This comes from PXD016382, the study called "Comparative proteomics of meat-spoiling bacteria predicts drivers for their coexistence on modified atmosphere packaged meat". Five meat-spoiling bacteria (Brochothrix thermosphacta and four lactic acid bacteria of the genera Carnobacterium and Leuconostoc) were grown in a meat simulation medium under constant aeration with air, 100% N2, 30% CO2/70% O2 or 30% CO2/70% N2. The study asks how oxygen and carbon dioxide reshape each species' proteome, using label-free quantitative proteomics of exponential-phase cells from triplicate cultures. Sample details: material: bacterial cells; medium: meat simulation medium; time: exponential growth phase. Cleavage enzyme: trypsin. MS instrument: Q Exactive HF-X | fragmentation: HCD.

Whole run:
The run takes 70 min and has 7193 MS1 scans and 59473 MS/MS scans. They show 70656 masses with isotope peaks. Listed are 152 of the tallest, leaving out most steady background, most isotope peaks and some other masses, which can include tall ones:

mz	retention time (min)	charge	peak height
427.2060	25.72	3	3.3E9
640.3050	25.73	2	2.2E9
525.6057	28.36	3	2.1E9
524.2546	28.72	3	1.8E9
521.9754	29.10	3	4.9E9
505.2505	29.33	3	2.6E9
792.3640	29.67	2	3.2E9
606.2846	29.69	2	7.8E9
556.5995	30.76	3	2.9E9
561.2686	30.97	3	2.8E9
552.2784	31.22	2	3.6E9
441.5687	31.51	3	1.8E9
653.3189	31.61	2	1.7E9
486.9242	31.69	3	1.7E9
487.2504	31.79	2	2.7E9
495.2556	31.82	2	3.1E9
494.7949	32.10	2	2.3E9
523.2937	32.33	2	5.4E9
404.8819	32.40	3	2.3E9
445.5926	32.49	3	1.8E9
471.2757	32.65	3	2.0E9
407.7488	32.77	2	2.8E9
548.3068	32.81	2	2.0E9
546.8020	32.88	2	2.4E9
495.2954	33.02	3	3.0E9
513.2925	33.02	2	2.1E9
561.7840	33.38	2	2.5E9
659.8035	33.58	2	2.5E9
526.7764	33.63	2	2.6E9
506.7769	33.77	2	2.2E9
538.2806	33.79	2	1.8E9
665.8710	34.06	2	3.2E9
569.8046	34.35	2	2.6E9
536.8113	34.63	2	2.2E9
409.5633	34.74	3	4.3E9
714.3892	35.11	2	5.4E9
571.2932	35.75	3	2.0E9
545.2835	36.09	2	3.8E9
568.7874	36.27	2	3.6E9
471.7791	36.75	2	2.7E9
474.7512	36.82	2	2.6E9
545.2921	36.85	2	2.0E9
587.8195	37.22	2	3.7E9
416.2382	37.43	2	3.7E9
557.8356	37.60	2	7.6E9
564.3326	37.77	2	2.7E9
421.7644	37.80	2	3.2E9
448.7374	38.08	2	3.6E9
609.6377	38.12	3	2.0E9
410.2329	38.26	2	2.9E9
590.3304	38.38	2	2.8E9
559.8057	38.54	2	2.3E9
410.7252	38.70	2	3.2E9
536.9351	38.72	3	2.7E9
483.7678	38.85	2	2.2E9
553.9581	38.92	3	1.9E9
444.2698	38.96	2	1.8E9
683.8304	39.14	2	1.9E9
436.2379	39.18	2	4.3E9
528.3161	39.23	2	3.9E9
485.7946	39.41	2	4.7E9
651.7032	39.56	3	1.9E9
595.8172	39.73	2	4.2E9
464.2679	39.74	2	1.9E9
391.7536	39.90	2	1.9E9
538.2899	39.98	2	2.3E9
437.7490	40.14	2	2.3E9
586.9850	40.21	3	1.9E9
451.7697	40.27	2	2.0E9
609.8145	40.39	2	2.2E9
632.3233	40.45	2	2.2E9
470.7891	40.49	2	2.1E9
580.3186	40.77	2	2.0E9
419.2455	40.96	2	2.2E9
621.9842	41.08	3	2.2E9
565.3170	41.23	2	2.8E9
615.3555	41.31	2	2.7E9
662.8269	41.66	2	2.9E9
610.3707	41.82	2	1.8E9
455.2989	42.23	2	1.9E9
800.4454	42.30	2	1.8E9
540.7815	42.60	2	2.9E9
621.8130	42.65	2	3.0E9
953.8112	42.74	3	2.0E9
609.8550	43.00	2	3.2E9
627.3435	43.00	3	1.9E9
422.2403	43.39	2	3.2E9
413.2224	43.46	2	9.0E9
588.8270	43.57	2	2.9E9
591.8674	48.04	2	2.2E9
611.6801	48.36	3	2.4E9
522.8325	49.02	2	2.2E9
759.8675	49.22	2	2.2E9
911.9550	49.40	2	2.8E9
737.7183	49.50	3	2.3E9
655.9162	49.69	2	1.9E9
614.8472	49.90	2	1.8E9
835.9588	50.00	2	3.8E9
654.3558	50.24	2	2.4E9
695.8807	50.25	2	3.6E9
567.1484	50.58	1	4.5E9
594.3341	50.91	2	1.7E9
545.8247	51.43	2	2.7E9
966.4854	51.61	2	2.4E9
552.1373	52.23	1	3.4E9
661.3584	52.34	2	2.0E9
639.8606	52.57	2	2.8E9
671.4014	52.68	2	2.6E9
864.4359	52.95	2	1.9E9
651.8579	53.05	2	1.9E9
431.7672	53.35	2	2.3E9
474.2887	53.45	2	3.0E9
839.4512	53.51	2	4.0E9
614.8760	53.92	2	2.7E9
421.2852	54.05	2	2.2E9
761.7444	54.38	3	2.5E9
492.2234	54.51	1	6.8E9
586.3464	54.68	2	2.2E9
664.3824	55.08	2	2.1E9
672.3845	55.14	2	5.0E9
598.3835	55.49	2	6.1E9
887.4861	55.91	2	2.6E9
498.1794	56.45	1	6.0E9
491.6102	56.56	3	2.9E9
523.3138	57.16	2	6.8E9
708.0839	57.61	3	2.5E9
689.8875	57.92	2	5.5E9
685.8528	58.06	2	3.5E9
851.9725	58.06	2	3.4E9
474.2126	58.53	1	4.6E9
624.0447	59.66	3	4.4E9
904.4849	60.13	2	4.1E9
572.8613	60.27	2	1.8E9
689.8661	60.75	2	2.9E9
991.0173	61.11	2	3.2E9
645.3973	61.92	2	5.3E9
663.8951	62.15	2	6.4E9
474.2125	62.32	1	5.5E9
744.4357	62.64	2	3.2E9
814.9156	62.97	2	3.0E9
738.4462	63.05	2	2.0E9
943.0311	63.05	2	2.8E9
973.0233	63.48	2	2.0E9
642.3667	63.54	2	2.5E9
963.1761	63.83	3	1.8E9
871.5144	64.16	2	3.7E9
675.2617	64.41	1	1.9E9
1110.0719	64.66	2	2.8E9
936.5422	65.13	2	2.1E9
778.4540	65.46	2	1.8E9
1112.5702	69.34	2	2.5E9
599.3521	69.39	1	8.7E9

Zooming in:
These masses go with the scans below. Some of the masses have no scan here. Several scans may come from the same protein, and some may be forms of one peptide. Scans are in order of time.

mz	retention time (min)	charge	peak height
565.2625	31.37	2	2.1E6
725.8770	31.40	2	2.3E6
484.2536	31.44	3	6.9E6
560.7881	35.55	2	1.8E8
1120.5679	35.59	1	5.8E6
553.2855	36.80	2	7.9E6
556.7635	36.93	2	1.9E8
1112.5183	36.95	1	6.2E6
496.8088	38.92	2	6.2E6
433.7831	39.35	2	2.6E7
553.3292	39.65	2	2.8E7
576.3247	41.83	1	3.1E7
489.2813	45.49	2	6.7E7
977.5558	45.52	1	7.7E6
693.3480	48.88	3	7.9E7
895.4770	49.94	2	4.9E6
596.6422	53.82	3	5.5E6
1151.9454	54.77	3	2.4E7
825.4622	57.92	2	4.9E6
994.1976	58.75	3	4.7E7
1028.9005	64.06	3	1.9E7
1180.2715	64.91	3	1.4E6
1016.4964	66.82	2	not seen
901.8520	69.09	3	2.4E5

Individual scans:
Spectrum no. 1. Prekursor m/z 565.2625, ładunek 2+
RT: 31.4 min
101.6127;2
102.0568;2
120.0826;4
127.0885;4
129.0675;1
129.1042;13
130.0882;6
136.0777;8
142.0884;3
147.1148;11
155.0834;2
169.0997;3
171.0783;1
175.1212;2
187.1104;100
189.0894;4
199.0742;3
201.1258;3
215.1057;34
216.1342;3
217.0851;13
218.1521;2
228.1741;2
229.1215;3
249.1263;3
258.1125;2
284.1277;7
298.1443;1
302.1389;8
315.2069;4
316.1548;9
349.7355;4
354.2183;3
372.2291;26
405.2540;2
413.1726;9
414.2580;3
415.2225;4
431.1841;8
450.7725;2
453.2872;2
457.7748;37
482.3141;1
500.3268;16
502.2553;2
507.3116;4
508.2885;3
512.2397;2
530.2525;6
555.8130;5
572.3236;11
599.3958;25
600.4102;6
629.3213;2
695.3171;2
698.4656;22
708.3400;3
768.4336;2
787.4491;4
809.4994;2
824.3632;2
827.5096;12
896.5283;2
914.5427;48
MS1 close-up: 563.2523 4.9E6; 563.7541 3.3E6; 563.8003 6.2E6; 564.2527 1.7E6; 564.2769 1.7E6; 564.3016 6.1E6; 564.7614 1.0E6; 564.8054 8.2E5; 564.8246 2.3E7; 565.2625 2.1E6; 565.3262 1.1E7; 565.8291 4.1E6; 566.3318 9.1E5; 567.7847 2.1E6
Likeliest peptide: unidentified

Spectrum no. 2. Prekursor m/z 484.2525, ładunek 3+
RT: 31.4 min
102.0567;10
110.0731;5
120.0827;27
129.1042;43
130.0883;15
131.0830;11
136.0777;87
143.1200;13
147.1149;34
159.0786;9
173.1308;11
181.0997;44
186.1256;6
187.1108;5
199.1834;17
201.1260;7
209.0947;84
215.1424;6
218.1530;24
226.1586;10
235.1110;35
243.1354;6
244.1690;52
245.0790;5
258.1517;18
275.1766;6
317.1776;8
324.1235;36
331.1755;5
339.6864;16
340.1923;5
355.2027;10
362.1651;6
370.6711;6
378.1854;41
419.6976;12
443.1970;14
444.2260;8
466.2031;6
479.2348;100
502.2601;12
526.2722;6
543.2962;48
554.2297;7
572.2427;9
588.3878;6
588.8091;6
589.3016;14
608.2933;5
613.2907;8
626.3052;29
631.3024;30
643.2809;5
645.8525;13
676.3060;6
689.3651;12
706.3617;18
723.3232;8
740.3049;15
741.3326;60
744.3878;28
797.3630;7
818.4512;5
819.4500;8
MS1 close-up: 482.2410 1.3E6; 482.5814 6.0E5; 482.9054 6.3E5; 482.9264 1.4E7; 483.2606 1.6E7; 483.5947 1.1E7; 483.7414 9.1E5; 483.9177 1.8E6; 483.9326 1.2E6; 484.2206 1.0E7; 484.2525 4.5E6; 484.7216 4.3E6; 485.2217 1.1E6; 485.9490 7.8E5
Likeliest peptide: SGGKNVYLEEEPK isolated at M+1, probability 0.99
Protein: Cell shape-determining protein MreB (mreB, A0A2R7ZZ48)
Ions assigned:
* 102.0567 = imm E
* 129.1042 = y1-H2O
* 130.0883 = y1-NH3
* 136.0777 = imm Y
* 147.1149 = y1
* 187.1108 = y3++
* 226.1586 = y2-H2O
* 244.1690 = y2
* 355.2027 = y3-H2O
* 444.2260 = b5
* 502.2601 = y4
* 526.2722 = b6-NH3
* 543.2962 = b6
* 613.2907 = y5-H2O
* 631.3024 = y5
* 706.3617 = b7
* 744.3878 = y6
* 819.4500 = b8

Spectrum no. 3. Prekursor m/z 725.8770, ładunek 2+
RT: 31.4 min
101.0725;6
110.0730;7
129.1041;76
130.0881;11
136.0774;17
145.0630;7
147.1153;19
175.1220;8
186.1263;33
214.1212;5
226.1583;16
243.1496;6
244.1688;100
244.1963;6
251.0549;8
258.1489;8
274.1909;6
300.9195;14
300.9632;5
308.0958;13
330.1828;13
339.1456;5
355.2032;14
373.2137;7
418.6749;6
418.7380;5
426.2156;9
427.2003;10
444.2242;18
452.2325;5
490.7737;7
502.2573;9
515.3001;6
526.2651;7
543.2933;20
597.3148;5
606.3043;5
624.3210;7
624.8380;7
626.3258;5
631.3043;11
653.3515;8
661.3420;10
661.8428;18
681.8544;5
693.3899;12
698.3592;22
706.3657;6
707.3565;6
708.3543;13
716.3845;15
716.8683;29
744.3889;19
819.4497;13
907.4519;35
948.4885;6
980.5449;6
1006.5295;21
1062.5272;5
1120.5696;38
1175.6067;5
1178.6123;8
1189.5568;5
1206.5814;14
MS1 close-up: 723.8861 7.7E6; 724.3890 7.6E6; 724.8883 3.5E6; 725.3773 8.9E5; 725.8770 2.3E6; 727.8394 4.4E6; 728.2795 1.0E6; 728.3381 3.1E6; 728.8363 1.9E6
Likeliest peptide: SGGKNVYLEEEPK isolated at M+1, probability 0.99
Protein: Cell shape-determining protein MreB (mreB, A0A2R7ZZ48)
Ions assigned:
* 129.1041 = y1-H2O
* 130.0881 = y1-NH3
* 136.0774 = imm Y
* 145.0630 = b2
* 147.1153 = y1
* 186.1263 = int. GK
* 214.1212 = int. NV
* 226.1583 = y2-H2O
* 243.1496 = int. KN
* 244.1688 = y2
* 330.1828 = b4
* 355.2032 = y3-H2O
* 373.2137 = y3
* 426.2156 = b5-H2O
* 427.2003 = b5-NH3
* 444.2242 = b5
* 502.2573 = y4
* 515.3001 = a6
* 526.2651 = b6-NH3
* 543.2933 = b6
* 624.8380 = y10++
* 631.3043 = y5
* 653.3515 = y11++
* 681.8544 = y12++
* 706.3657 = b7
* 716.8683 = prec-NH3++
* 744.3889 = y6
* 819.4497 = b8
* 907.4519 = y7
* 948.4885 = b9
* 1006.5295 = y8
* 1120.5696 = y9
* 1189.5568 = b11-NH3
* 1206.5814 = b11

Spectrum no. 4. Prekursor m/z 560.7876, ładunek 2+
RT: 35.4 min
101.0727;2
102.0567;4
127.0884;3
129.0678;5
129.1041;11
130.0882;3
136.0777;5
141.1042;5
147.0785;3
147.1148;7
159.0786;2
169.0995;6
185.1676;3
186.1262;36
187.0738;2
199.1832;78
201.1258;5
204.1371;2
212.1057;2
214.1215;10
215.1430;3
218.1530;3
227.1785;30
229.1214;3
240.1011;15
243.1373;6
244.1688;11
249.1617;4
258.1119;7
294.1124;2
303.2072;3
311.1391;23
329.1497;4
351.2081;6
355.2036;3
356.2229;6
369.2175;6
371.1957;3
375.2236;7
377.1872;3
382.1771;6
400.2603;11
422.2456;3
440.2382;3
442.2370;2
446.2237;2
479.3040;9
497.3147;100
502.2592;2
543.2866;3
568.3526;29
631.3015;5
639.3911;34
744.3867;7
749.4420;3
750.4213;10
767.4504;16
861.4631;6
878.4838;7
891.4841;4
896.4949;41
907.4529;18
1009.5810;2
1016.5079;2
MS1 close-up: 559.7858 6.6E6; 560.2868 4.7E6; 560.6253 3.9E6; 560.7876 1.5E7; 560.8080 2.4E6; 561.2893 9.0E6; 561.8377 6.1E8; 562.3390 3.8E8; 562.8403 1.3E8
Likeliest peptide: NVYLEEEPK, probability 0.99
Protein: Cell shape-determining protein MreB (mreB, A0A2R7ZZ48)
Ions assigned:
* 102.0567 = imm E
* 129.1041 = y1-H2O
* 130.0882 = y1-NH3
* 136.0777 = imm Y
* 147.1148 = y1
* 186.1262 = a2
* 214.1215 = b2
* 244.1688 = y2
* 355.2036 = y3-H2O
* 377.1872 = b3
* 502.2592 = y4
* 631.3015 = y5
* 744.3867 = y6
* 907.4529 = y7

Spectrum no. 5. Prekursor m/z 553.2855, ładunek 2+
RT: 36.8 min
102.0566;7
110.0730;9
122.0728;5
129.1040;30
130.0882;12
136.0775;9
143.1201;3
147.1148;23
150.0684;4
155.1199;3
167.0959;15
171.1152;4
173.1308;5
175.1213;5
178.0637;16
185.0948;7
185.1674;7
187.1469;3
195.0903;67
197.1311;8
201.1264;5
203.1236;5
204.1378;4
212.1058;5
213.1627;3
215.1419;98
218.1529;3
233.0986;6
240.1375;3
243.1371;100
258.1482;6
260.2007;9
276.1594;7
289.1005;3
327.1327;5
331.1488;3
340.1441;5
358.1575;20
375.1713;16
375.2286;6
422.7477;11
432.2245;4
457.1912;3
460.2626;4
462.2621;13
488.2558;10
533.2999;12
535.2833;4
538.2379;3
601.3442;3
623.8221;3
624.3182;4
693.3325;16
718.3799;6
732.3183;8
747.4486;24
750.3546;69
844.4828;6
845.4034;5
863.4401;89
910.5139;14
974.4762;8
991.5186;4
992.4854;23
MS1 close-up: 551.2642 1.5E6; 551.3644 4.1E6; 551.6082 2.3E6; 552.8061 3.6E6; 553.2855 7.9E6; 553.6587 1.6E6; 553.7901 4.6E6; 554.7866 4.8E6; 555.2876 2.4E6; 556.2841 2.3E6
Likeliest peptide: IEIGC[Carbamidomethyl]ASVEK, probability 0.90
Protein: Cell shape-determining protein MreB (mreB, A0A2R8A132)
Ions assigned:
* 102.0566 = imm E
* 129.1040 = y1-H2O
* 130.0882 = y1-NH3
* 143.1201 = int. IG-CO
* 147.1148 = y1
* 171.1152 = int. IG
* 215.1419 = a2
* 243.1371 = b2
* 258.1482 = y2-H2O
* 276.1594 = y2
* 289.1005 = int. GC[Carbamidomethyl]A
* 331.1488 = int. IGC[Carbamidomethyl]
* 375.2286 = y3
* 432.2245 = y8++
* 462.2621 = y4
* 533.2999 = y5
* 693.3325 = y6
* 750.3546 = y7
* 863.4401 = y8
* 974.4762 = y9-H2O
* 992.4854 = y9

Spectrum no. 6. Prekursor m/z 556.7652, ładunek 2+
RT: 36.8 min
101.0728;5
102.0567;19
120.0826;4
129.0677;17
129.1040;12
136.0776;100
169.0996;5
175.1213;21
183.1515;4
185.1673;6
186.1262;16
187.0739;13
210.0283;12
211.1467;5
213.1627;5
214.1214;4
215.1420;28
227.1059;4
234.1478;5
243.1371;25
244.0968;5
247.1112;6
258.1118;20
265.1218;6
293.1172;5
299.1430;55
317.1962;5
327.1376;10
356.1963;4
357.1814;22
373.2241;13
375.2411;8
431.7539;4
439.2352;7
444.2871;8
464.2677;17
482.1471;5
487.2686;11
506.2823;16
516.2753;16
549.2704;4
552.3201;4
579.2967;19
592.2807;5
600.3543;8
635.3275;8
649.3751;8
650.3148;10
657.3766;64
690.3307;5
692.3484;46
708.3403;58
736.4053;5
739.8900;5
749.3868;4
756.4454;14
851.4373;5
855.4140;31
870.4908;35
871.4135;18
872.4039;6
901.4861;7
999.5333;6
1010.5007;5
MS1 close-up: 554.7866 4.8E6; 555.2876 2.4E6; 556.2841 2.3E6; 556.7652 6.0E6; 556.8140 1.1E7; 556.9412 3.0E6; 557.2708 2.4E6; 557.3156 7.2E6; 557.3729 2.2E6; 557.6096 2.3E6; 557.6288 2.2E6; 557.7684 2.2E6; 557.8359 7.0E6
Likeliest peptide: AGEYGEMSIR, probability 0.99
Protein: Cell shape-determining protein MreB (mreB, A0A2R8A132)
Ions assigned:
* 101.0728 = a2
* 102.0567 = imm E
* 129.0677 = b2
* 136.0776 = imm Y
* 175.1213 = y1
* 258.1118 = b3
* 375.2411 = y3
* 506.2823 = y4
* 635.3275 = y5
* 692.3484 = y6
* 855.4140 = y7

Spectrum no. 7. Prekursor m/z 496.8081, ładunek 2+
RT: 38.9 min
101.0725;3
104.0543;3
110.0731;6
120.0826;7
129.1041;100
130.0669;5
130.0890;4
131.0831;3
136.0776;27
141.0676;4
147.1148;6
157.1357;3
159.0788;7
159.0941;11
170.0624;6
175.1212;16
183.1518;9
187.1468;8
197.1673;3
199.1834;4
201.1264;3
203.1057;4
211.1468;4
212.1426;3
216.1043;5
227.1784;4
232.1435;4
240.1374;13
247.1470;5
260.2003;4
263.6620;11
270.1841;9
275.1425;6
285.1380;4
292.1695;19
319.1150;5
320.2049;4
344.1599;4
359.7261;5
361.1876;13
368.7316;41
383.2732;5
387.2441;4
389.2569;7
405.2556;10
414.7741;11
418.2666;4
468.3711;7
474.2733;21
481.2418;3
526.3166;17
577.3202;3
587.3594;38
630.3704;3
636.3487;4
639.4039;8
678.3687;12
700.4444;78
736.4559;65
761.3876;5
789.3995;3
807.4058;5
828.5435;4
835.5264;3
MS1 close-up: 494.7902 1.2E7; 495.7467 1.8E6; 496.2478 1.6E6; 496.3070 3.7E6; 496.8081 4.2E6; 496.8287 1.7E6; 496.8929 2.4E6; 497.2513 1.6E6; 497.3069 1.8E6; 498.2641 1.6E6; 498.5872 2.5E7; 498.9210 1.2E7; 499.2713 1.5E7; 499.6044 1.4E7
Likeliest peptide: YKLLIGER isolated at M+1, probability 0.99
Protein: Cell shape-determining protein MreB (mreB, A0A2R7ZZ48)
Ions assigned:
* 136.0776 = imm Y
* 175.1212 = y1
* 275.1425 = b2-NH3
* 292.1695 = b2
* 344.1599 = y3-NH3
* 361.1876 = y3
* 387.2441 = b3-H2O
* 405.2556 = b3
* 414.7741 = y7++
* 474.2733 = y4
* 587.3594 = y5
* 700.4444 = y6
* 828.5435 = y7

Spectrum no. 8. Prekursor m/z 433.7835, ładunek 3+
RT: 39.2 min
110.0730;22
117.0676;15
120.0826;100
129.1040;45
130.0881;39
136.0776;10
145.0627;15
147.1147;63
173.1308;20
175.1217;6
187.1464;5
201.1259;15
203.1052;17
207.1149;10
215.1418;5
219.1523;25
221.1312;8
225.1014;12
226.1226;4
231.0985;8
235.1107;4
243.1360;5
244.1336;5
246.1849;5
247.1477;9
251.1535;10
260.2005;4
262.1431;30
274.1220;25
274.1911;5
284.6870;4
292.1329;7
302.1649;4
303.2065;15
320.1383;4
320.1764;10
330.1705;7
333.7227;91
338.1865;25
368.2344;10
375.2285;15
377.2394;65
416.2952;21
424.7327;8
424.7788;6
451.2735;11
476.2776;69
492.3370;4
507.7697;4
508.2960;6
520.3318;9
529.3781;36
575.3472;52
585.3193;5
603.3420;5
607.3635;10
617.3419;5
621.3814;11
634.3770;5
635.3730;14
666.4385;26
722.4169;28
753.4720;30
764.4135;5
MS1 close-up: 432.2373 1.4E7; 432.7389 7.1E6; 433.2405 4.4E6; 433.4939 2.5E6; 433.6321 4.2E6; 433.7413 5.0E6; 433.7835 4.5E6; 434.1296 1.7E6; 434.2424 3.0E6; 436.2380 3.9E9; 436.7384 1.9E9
Likeliest peptide: no reliable match

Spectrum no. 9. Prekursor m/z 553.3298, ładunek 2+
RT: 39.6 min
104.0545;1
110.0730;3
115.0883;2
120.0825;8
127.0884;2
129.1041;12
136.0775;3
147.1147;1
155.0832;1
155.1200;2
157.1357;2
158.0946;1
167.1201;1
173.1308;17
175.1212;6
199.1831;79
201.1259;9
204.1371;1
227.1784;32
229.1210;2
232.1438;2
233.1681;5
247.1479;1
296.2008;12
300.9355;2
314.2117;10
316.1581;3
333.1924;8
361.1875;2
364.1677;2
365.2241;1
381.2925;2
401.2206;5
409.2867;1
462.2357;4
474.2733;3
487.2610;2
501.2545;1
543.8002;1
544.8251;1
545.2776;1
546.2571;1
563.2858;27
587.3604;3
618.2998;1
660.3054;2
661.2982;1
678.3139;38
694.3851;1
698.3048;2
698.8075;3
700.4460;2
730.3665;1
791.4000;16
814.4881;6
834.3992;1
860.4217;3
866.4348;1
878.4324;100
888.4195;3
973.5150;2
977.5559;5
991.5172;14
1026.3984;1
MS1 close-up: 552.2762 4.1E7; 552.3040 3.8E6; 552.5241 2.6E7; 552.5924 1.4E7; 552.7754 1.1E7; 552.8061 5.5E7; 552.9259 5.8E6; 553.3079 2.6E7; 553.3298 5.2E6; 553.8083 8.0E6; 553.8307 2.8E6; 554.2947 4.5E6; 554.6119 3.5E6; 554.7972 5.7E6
Likeliest peptide: KYNLLIGER, probability 0.90
Protein: Cell shape-determining protein MreB (mreB, A0A2R8A132)
Ions assigned:
* 136.0775 = imm Y
* 158.0946 = y1-NH3
* 175.1212 = y1
* 361.1875 = y3
* 474.2733 = y4
* 587.3604 = y5
* 700.4460 = y6
* 814.4881 = y7
* 977.5559 = y8
Likely also present: ILSIDTETGR, 2+, precursor 552.81. Ions: b2 227.1784, y2 232.1438, b3 314.2117, y3 333.1924, y4 462.2357, y5 563.2858, y6 678.3139, y7 791.4000, y8 878.4324, y9 991.5172

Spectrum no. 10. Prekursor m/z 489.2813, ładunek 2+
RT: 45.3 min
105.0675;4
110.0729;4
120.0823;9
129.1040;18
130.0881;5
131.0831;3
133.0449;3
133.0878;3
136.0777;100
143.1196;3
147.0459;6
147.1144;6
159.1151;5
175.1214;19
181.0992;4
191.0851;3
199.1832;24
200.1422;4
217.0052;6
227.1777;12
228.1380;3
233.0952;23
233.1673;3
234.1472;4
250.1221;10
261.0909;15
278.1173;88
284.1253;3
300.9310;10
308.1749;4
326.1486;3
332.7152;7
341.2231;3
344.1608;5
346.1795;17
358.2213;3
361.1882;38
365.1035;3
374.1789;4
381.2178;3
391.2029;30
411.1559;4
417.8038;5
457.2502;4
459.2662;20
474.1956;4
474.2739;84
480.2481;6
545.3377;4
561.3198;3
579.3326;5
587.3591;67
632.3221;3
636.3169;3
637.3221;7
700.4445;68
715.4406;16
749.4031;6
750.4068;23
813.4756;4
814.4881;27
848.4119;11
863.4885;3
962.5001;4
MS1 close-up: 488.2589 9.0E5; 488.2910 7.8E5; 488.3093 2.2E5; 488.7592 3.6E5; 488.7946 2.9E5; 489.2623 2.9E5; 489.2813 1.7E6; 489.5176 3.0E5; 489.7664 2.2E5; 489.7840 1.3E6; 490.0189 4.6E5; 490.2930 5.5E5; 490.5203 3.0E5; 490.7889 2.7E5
Compared with scan 9, this peptide measures about 128.10 Da lighter. The peaks in common include scan 9's y1, y3, y4, y5, y6 and y7.
Likeliest peptide: YNLLIGER, probability 0.99
Protein: Cell shape-determining protein MreB (mreB, A0A2R8A132)
Ions assigned:
* 136.0777 = imm Y
* 175.1214 = y1
* 199.1832 = int. LL-CO
* 200.1422 = int. NL-CO
* 227.1777 = int. LL
* 228.1380 = int. NL
* 250.1221 = a2
* 261.0909 = b2-NH3
* 278.1173 = b2
* 341.2231 = int. NLL
* 344.1608 = y3-NH3
* 361.1882 = y3
* 374.1789 = b3-NH3
* 391.2029 = b3
* 457.2502 = y4-NH3
* 474.2739 = y4
* 587.3591 = y5
* 700.4445 = y6
* 814.4881 = y7

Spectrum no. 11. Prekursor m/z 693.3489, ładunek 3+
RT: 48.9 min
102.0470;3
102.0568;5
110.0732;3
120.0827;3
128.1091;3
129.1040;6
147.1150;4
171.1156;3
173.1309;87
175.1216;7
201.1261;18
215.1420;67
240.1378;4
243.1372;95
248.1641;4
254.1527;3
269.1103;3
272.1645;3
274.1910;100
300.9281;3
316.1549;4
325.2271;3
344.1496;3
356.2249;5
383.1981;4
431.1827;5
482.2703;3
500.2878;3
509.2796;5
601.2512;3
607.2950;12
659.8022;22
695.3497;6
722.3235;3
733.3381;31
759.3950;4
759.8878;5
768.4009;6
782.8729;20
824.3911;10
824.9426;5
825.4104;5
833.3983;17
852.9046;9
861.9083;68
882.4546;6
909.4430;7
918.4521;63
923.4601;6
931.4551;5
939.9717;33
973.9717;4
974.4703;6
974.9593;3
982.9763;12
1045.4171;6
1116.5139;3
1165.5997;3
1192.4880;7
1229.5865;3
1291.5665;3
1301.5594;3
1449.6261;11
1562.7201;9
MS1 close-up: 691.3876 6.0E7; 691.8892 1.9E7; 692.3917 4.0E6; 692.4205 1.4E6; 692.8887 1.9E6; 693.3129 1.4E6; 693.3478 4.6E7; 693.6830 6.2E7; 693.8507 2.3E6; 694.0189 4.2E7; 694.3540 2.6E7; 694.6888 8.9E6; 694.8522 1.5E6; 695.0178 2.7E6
Likeliest peptide: IEIGTVFPNNRDDSMDVR, probability 0.99
Protein: Cell shape-determining protein MreB (mreB, A0A2R7ZZ48)
Ions assigned:
* 102.0568 = imm E
* 120.0827 = imm F
* 171.1156 = int. IG
* 175.1216 = y1
* 215.1420 = a2
* 243.1372 = b2
* 254.1527 = int. IGT-H2O
* 272.1645 = int. IGT
* 274.1910 = y2
* 356.2249 = b3
* 607.2950 = y5
* 659.8022 = y11++
* 722.3235 = y6
* 733.3381 = y12++
* 782.8729 = y13++
* 824.3911 = y14-H2O++
* 833.3983 = y14++
* 852.9046 = y15-H2O++
* 861.9083 = y15++
* 909.4430 = y16-H2O++
* 918.4521 = y16++
* 973.9717 = y17-H2O++
* 974.4703 = y17-H2O++ isotope
* 982.9763 = y17++
Likely also present: SIDDIQELNKVEADNFTK, 3+, precursor 693.69. Ions: y1 147.1150, b2 201.1261, y2 248.1641, b3 316.1549, b4 431.1827, y4 509.2796, y6 695.3497, y8 923.4601, y10 1165.5997

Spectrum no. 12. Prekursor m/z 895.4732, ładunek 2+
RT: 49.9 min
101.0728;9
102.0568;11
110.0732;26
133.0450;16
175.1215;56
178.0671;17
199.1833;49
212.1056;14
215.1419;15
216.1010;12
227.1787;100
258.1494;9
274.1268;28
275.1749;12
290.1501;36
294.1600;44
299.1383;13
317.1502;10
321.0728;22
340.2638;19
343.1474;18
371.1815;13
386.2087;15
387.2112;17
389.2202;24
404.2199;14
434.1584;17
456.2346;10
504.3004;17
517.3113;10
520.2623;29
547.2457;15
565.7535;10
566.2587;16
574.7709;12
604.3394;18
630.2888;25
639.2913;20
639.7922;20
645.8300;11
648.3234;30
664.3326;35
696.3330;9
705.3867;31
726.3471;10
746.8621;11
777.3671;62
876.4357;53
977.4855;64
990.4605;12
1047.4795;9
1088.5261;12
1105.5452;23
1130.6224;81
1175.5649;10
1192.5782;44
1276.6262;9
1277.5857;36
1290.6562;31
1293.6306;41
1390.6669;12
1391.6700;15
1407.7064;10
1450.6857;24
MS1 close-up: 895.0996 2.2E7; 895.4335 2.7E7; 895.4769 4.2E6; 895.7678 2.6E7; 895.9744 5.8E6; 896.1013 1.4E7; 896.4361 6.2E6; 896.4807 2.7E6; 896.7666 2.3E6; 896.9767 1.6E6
Likeliest peptide: ILIC[Carbamidomethyl]C[Carbamidomethyl]PTNITSIEQK, probability 0.99
Protein: Cell shape-determining protein MreB (mreB, A0A2R7ZZ48)
Ions assigned:
* 101.0728 = imm Q
* 102.0568 = imm E
* 133.0450 = imm C(cam)
* 199.1833 = a2
* 227.1787 = b2
* 258.1494 = y2-NH3
* 275.1749 = y2
* 340.2638 = b3
* 386.2087 = y3-H2O
* 387.2112 = int. LIC[Carbamidomethyl]
* 404.2199 = y3
* 434.1584 = int. IC[Carbamidomethyl]C[Carbamidomethyl]
* 547.2457 = int. LIC[Carbamidomethyl]C[Carbamidomethyl]
* 604.3394 = y5
* 645.8300 = y11++
* 705.3867 = y6
* 1130.6224 = y10
* 1290.6562 = y11
* 1450.6857 = y12

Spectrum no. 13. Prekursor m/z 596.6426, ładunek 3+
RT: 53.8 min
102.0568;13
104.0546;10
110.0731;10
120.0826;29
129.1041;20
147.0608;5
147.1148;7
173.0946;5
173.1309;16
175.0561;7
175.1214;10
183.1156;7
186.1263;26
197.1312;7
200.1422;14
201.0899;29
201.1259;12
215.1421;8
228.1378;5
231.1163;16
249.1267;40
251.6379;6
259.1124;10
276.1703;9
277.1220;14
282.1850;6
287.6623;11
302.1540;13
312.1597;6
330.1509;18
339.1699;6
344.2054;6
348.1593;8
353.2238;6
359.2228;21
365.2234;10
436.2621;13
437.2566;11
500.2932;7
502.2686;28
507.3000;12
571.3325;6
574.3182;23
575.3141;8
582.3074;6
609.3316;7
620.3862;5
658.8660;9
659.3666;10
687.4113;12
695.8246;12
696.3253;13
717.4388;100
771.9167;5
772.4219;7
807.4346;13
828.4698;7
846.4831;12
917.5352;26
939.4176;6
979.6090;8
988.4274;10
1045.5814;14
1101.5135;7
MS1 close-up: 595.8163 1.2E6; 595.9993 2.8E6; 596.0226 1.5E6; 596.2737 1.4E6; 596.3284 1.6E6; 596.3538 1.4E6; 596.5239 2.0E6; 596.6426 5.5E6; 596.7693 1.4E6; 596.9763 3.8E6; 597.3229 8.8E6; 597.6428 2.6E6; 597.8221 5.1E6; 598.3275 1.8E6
Likeliest peptide: [Carbamyl]-MAGDRLDDAIIHYVR, probability 0.90
Protein: Cell shape-determining protein MreB (mreB, A0A2R8A132)
Ions assigned:
* 104.0546 = imm M
* 110.0731 = imm H
* 147.0608 = a1
* 175.0561 = b1
* 175.1214 = y1
* 287.6623 = y4++
* 344.2054 = y5++
* 436.2621 = y7++
* 437.2566 = y3
* 574.3182 = y4
* 771.9167 = y13++
* 772.4219 = y13++ isotope
* 807.4346 = y14++
* 988.4274 = b9
* 1101.5135 = b10

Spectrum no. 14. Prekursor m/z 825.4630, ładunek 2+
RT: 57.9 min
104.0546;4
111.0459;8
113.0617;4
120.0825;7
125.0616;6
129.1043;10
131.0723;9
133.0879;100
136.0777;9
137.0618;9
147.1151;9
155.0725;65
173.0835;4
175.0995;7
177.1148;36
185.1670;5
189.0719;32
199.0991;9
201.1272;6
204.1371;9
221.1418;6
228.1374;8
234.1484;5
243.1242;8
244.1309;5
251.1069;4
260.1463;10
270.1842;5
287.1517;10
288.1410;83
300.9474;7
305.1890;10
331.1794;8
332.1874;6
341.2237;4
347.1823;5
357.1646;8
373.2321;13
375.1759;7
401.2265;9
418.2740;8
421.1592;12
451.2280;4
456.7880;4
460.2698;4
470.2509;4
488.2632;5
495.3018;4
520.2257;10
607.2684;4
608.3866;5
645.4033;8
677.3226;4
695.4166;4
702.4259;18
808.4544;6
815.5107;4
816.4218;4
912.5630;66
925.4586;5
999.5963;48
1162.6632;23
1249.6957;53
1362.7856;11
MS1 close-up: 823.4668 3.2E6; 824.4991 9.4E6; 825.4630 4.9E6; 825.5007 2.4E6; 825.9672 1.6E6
Likeliest peptide: MGVISYSPLGGGLLTGK, probability 0.99
Protein: Aldo/keto reductase (CKN69_05455, A0A7Z8CYP9)
Ions assigned:
* 104.0546 = imm M
* 129.1043 = y1-H2O
* 136.0777 = imm Y
* 147.1151 = y1
* 189.0719 = b2
* 201.1272 = int. IS
* 204.1371 = y2
* 228.1374 = int. LGG
* 251.1069 = int. SY
* 260.1463 = a3
* 270.1842 = int. GVI
* 288.1410 = b3
* 305.1890 = y3
* 341.2237 = int. GGLL
* 373.2321 = a4
* 401.2265 = b4
* 418.2740 = y4
* 451.2280 = int. ISYS
* 456.7880 = y10++
* 470.2509 = b5-H2O
* 488.2632 = b5
* 495.3018 = int. PLGGGL
* 645.4033 = y7
* 702.4259 = y8
* 815.5107 = y9
* 912.5630 = y10
* 999.5963 = y11
* 1162.6632 = y12
* 1249.6957 = y13
* 1362.7856 = y14

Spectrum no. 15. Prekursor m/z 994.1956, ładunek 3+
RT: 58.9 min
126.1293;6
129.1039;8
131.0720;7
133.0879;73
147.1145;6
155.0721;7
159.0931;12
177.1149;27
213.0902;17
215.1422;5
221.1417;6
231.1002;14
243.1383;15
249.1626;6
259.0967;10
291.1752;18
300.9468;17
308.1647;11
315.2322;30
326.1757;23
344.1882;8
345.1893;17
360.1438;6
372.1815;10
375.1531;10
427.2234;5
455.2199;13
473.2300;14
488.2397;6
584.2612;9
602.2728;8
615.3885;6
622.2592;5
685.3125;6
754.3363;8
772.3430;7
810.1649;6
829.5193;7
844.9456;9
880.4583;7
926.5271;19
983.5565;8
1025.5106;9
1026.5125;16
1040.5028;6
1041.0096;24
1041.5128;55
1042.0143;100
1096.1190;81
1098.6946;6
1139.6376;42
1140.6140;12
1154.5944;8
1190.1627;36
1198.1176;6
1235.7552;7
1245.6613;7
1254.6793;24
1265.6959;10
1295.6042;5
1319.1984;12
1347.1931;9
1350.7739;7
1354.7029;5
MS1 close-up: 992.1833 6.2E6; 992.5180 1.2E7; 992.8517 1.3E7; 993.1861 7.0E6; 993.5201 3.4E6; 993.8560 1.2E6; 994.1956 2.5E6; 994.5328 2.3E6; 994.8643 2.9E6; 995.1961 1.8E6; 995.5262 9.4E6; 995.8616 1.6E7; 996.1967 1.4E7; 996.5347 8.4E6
Likeliest peptide: ETLEETSPEISSDVIDHGIVLTGGGALLK, probability 0.90
Protein: Cell shape-determining protein MreB (mreB, A0A2R8A132)
Ions assigned:
* 129.1039 = y1-H2O
* 147.1145 = y1
* 213.0902 = b2-H2O
* 231.1002 = b2
* 326.1757 = b3-H2O
* 344.1882 = b3
* 360.1438 = int. EET
* 372.1815 = int. LEE
* 427.2234 = int. SPEI
* 455.2199 = b4-H2O
* 473.2300 = b4
* 584.2612 = b5-H2O
* 602.2728 = b5
* 615.3885 = y7
* 685.3125 = b6-H2O
* 772.3430 = b7-H2O
* 829.5193 = y9
* 926.5271 = y19++
* 1096.1190 = y22++
* 1098.6946 = y12
* 1139.6376 = y23++
* 1190.1627 = y24++
* 1235.7552 = y13
* 1245.6613 = y25-H2O++
* 1254.6793 = y25++
* 1319.1984 = y26++
* 1350.7739 = y14

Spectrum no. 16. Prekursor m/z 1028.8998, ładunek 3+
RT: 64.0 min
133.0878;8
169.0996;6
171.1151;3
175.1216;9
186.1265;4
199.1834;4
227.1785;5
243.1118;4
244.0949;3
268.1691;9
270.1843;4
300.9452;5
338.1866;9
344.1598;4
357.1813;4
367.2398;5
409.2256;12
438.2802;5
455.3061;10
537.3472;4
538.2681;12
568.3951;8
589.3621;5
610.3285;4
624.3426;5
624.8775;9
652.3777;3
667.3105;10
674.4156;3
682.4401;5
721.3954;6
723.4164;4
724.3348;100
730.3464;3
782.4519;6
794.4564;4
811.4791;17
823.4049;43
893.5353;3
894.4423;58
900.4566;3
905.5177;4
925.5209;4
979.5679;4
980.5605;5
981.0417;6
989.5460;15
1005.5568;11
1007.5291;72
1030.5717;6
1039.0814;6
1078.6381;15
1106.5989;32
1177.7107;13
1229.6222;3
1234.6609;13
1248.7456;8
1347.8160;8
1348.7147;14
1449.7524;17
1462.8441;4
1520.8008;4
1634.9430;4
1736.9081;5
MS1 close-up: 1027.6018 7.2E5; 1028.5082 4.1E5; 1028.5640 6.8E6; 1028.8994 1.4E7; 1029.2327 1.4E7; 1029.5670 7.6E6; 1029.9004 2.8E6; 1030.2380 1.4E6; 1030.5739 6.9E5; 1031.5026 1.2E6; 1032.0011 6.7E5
Likeliest peptide: GKGIVLNEPAVVAVDTATNQVLAVGEEAYR isolated at M+1, probability 0.99
Protein: Cell shape-determining protein MreB (mreB, A0A2R7ZZ48)
Ions assigned:
* 169.0996 = b2-NH3
* 171.1151 = int. GI
* 175.1216 = y1
* 186.1265 = b2
* 243.1118 = int. NQ
* 244.0949 = int. NE
* 268.1691 = int. PAV
* 270.1843 = int. GIV
* 338.1866 = y2
* 344.1598 = int. TNQ
* 357.1813 = int. LNE
* 367.2398 = int. PAVV
* 409.2256 = y3
* 438.2802 = b5-NH3
* 455.3061 = b5
* 537.3472 = int. PAVVAV
* 538.2681 = y4
* 568.3951 = b6
* 589.3621 = b12++
* 624.8775 = b13++
* 667.3105 = y5
* 674.4156 = b14++
* 682.4401 = b7
* 723.4164 = b15-NH3++
* 724.3348 = y6
* 782.4519 = b16++
* 794.4564 = b8-NH3
* 811.4791 = b8
* 823.4049 = y7
* 894.4423 = y8
* 925.5209 = b19++
* 979.5679 = b10
* 981.0417 = b20-NH3++
* 989.5460 = b20++
* 1007.5291 = y9
* 1030.5717 = b21-NH3++
* 1039.0814 = b21++
* 1078.6381 = b11
* 1106.5989 = y10
* 1177.7107 = b12
* 1234.6609 = y11
* 1248.7456 = b13
* 1347.8160 = b14
* 1348.7147 = y12
* 1449.7524 = y13
* 1462.8441 = b15
* 1520.8008 = y14
* 1634.9430 = b17

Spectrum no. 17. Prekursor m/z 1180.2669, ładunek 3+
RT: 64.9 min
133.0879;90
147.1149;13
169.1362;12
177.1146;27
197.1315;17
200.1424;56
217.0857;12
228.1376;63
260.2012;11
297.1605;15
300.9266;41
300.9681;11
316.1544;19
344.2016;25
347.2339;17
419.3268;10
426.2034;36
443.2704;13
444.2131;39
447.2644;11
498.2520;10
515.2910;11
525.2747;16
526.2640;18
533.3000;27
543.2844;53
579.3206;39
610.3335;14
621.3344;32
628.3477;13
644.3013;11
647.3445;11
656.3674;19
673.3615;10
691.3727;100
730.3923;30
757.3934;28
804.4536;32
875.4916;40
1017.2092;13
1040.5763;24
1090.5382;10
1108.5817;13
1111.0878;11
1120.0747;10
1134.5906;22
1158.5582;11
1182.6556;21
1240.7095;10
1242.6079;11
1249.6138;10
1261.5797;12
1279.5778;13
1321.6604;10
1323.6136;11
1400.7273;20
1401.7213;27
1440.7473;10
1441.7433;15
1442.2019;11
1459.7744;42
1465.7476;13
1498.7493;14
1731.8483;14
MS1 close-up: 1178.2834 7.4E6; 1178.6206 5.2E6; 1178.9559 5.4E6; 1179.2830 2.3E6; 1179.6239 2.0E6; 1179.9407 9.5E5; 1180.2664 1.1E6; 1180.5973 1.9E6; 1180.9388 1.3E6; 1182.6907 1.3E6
Likeliest peptide: NLSEVIADETQVPVFVANEPLDC[Carbamidomethyl]VAIGTGESLK, carrying an aluminium ion in place of three protons (+23.958 Da) at an undetermined site, probability 0.40
Protein: Cell shape-determining protein MreB (mreB, A0A2R8A132), if the peptide is right
Ions assigned:
* 147.1149 = y1
* 169.1362 = int. VP-CO
* 197.1315 = int. VP
* 200.1424 = a2
* 217.0857 = int. SE
* 228.1376 = b2
* 260.2012 = y2
* 297.1605 = b3-H2O
* 316.1544 = int. SEV
* 344.2016 = int. PVF
* 347.2339 = y3
* 426.2034 = b4-H2O
* 443.2704 = int. VPVF
* 444.2131 = b4
* 515.2910 = y5-H2O
* 525.2747 = b5-H2O
* 526.2640 = b5-NH3
* 533.3000 = y5
* 543.2844 = b5
* 656.3674 = b6
* 673.3615 = y7-H2O
* 691.3727 = y7
* 730.3923 = y14++
* 804.4536 = y8
* 875.4916 = y9
* 1108.5817 = y21++
* 1134.5906 = y11
* 1249.6138 = y12
* 1323.6136 = b12
* 1441.7433 = y14-H2O
* 1442.2019 = y27++
* 1459.7744 = y14
* 1498.7493 = y28++

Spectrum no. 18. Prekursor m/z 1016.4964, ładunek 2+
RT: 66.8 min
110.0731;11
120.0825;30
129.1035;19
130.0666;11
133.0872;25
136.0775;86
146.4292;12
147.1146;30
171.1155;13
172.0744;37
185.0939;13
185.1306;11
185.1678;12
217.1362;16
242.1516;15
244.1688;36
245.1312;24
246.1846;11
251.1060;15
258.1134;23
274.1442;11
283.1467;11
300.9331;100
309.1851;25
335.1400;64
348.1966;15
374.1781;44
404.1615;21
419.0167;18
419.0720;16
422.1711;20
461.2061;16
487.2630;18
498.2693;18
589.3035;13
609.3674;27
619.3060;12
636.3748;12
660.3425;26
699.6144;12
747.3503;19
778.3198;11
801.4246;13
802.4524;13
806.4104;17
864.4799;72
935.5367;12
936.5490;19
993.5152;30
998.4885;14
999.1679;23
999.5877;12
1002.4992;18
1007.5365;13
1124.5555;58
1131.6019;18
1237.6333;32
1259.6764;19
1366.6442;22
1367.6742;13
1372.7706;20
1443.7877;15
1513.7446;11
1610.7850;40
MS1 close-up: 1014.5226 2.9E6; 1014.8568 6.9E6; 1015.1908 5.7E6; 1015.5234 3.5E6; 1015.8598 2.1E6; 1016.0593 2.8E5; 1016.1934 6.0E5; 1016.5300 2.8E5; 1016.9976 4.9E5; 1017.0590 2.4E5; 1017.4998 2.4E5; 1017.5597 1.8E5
Likeliest peptide: NGYSPFELMEPMYNLVK, probability 0.99
Protein: Aldo/keto reductase (CKN69_05455, A0A7Z8CYP9)
Ions assigned:
* 120.0825 = imm F
* 129.1035 = y1-H2O
* 136.0775 = imm Y
* 147.1146 = y1
* 172.0744 = b2
* 246.1846 = y2
* 335.1400 = b3
* 374.1781 = int. ELM
* 404.1615 = b4-H2O
* 422.1711 = b4
* 461.2061 = int. SPFE
* 487.2630 = int. PFEL
* 636.3748 = y5
* 778.3198 = b7-NH3
* 864.4799 = y7
* 993.5152 = y8
* 1124.5555 = y9
* 1237.6333 = y10
* 1513.7446 = y12
* 1610.7850 = y13

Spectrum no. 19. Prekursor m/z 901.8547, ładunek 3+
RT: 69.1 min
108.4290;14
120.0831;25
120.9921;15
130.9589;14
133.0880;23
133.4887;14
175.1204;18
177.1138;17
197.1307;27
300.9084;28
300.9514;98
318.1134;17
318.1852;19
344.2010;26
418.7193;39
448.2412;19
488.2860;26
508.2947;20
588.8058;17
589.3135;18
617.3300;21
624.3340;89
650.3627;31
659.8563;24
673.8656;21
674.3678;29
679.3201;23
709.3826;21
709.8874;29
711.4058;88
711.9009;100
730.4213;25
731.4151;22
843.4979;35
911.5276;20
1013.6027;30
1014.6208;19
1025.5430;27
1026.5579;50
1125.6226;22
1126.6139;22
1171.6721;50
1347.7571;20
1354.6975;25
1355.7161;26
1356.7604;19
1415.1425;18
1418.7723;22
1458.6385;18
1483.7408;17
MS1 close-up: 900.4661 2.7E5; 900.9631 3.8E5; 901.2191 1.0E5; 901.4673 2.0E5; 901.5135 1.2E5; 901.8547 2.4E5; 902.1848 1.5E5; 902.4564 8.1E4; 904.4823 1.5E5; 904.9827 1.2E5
Likeliest peptide: VPVFAAEHPLDAVALGTGILLENINK isolated at M+2, probability 0.90
Protein: Cell shape-determining protein MreB (mreB, A0A2R7ZZ48)
Ions assigned:
* 120.0831 = imm F
* 197.1307 = b2
* 318.1852 = int. VFA
* 344.2010 = int. PVF
* 488.2860 = y4
* 588.8058 = b11++
* 617.3300 = y5
* 624.3340 = b12++
* 673.8656 = b13++
* 674.3678 = b13++ isotope
* 709.3826 = b14++
* 709.8874 = b14++ isotope
* 730.4213 = y6
* 843.4979 = y7
* 1013.6027 = y9
* 1171.6721 = y11

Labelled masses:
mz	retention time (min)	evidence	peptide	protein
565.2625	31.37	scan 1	not assigned	-
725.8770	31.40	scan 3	SGGKNVYLEEEPK isolated at M+1	mreB
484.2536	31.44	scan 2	SGGKNVYLEEEPK isolated at M+1	mreB
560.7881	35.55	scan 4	NVYLEEEPK	mreB
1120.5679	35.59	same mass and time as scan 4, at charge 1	NVYLEEEPK	mreB
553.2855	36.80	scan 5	IEIGC[Carbamidomethyl]ASVEK	mreB
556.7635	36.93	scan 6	AGEYGEMSIR	mreB
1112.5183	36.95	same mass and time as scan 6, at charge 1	AGEYGEMSIR	mreB
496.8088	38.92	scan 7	YKLLIGER isolated at M+1	mreB
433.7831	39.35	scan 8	not assigned	-
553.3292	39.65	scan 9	KYNLLIGER	mreB
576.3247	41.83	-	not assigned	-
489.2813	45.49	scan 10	YNLLIGER	mreB
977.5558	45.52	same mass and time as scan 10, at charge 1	YNLLIGER	mreB
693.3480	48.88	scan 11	IEIGTVFPNNRDDSMDVR	mreB
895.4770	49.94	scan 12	ILIC[Carbamidomethyl]C[Carbamidomethyl]PTNITSIEQK	mreB
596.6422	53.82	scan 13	[Carbamyl]-MAGDRLDDAIIHYVR	mreB
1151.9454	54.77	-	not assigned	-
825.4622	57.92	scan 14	MGVISYSPLGGGLLTGK	Aldo/keto reductase (A0A7Z8CYP9)
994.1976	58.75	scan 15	ETLEETSPEISSDVIDHGIVLTGGGALLK	mreB
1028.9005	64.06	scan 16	GKGIVLNEPAVVAVDTATNQVLAVGEEAYR isolated at M+1	mreB
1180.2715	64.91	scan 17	NLSEVIADETQVPVFVANEPLDC[Carbamidomethyl]VAIGTGESLK with an aluminium ion in place of three protons (+23.958 Da); the site is not settled (only a guess)	mreB, if the peptide is right
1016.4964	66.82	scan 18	NGYSPFELMEPMYNLVK	Aldo/keto reductase (A0A7Z8CYP9)
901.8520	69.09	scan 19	VPVFAAEHPLDAVALGTGILLENINK isolated at M+2	mreB

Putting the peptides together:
- Scans 2, 3, 4, 7, 11, 12, 16 and 19: 7 peptides of Cell shape-determining protein MreB (mreB, A0A2R7ZZ48). These scans cover residues 20-49, 97-111, 120-132, 193-200, 207-224 and 300-325 of its 328 residues.
- Scans 5, 6, 9, 10, 13 and 15: 6 peptides of Cell shape-determining protein MreB (mreB, A0A2R8A132). These scans cover residues 179-193, 195-203, 210-229 and 265-293 of its 337 residues. Scan 17 may belong here too.
- Scans 14 and 18: 2 peptides of Aldo/keto reductase (CKN69_05455, A0A7Z8CYP9). These scans cover residues 166-182 and 198-214 of its 327 residues.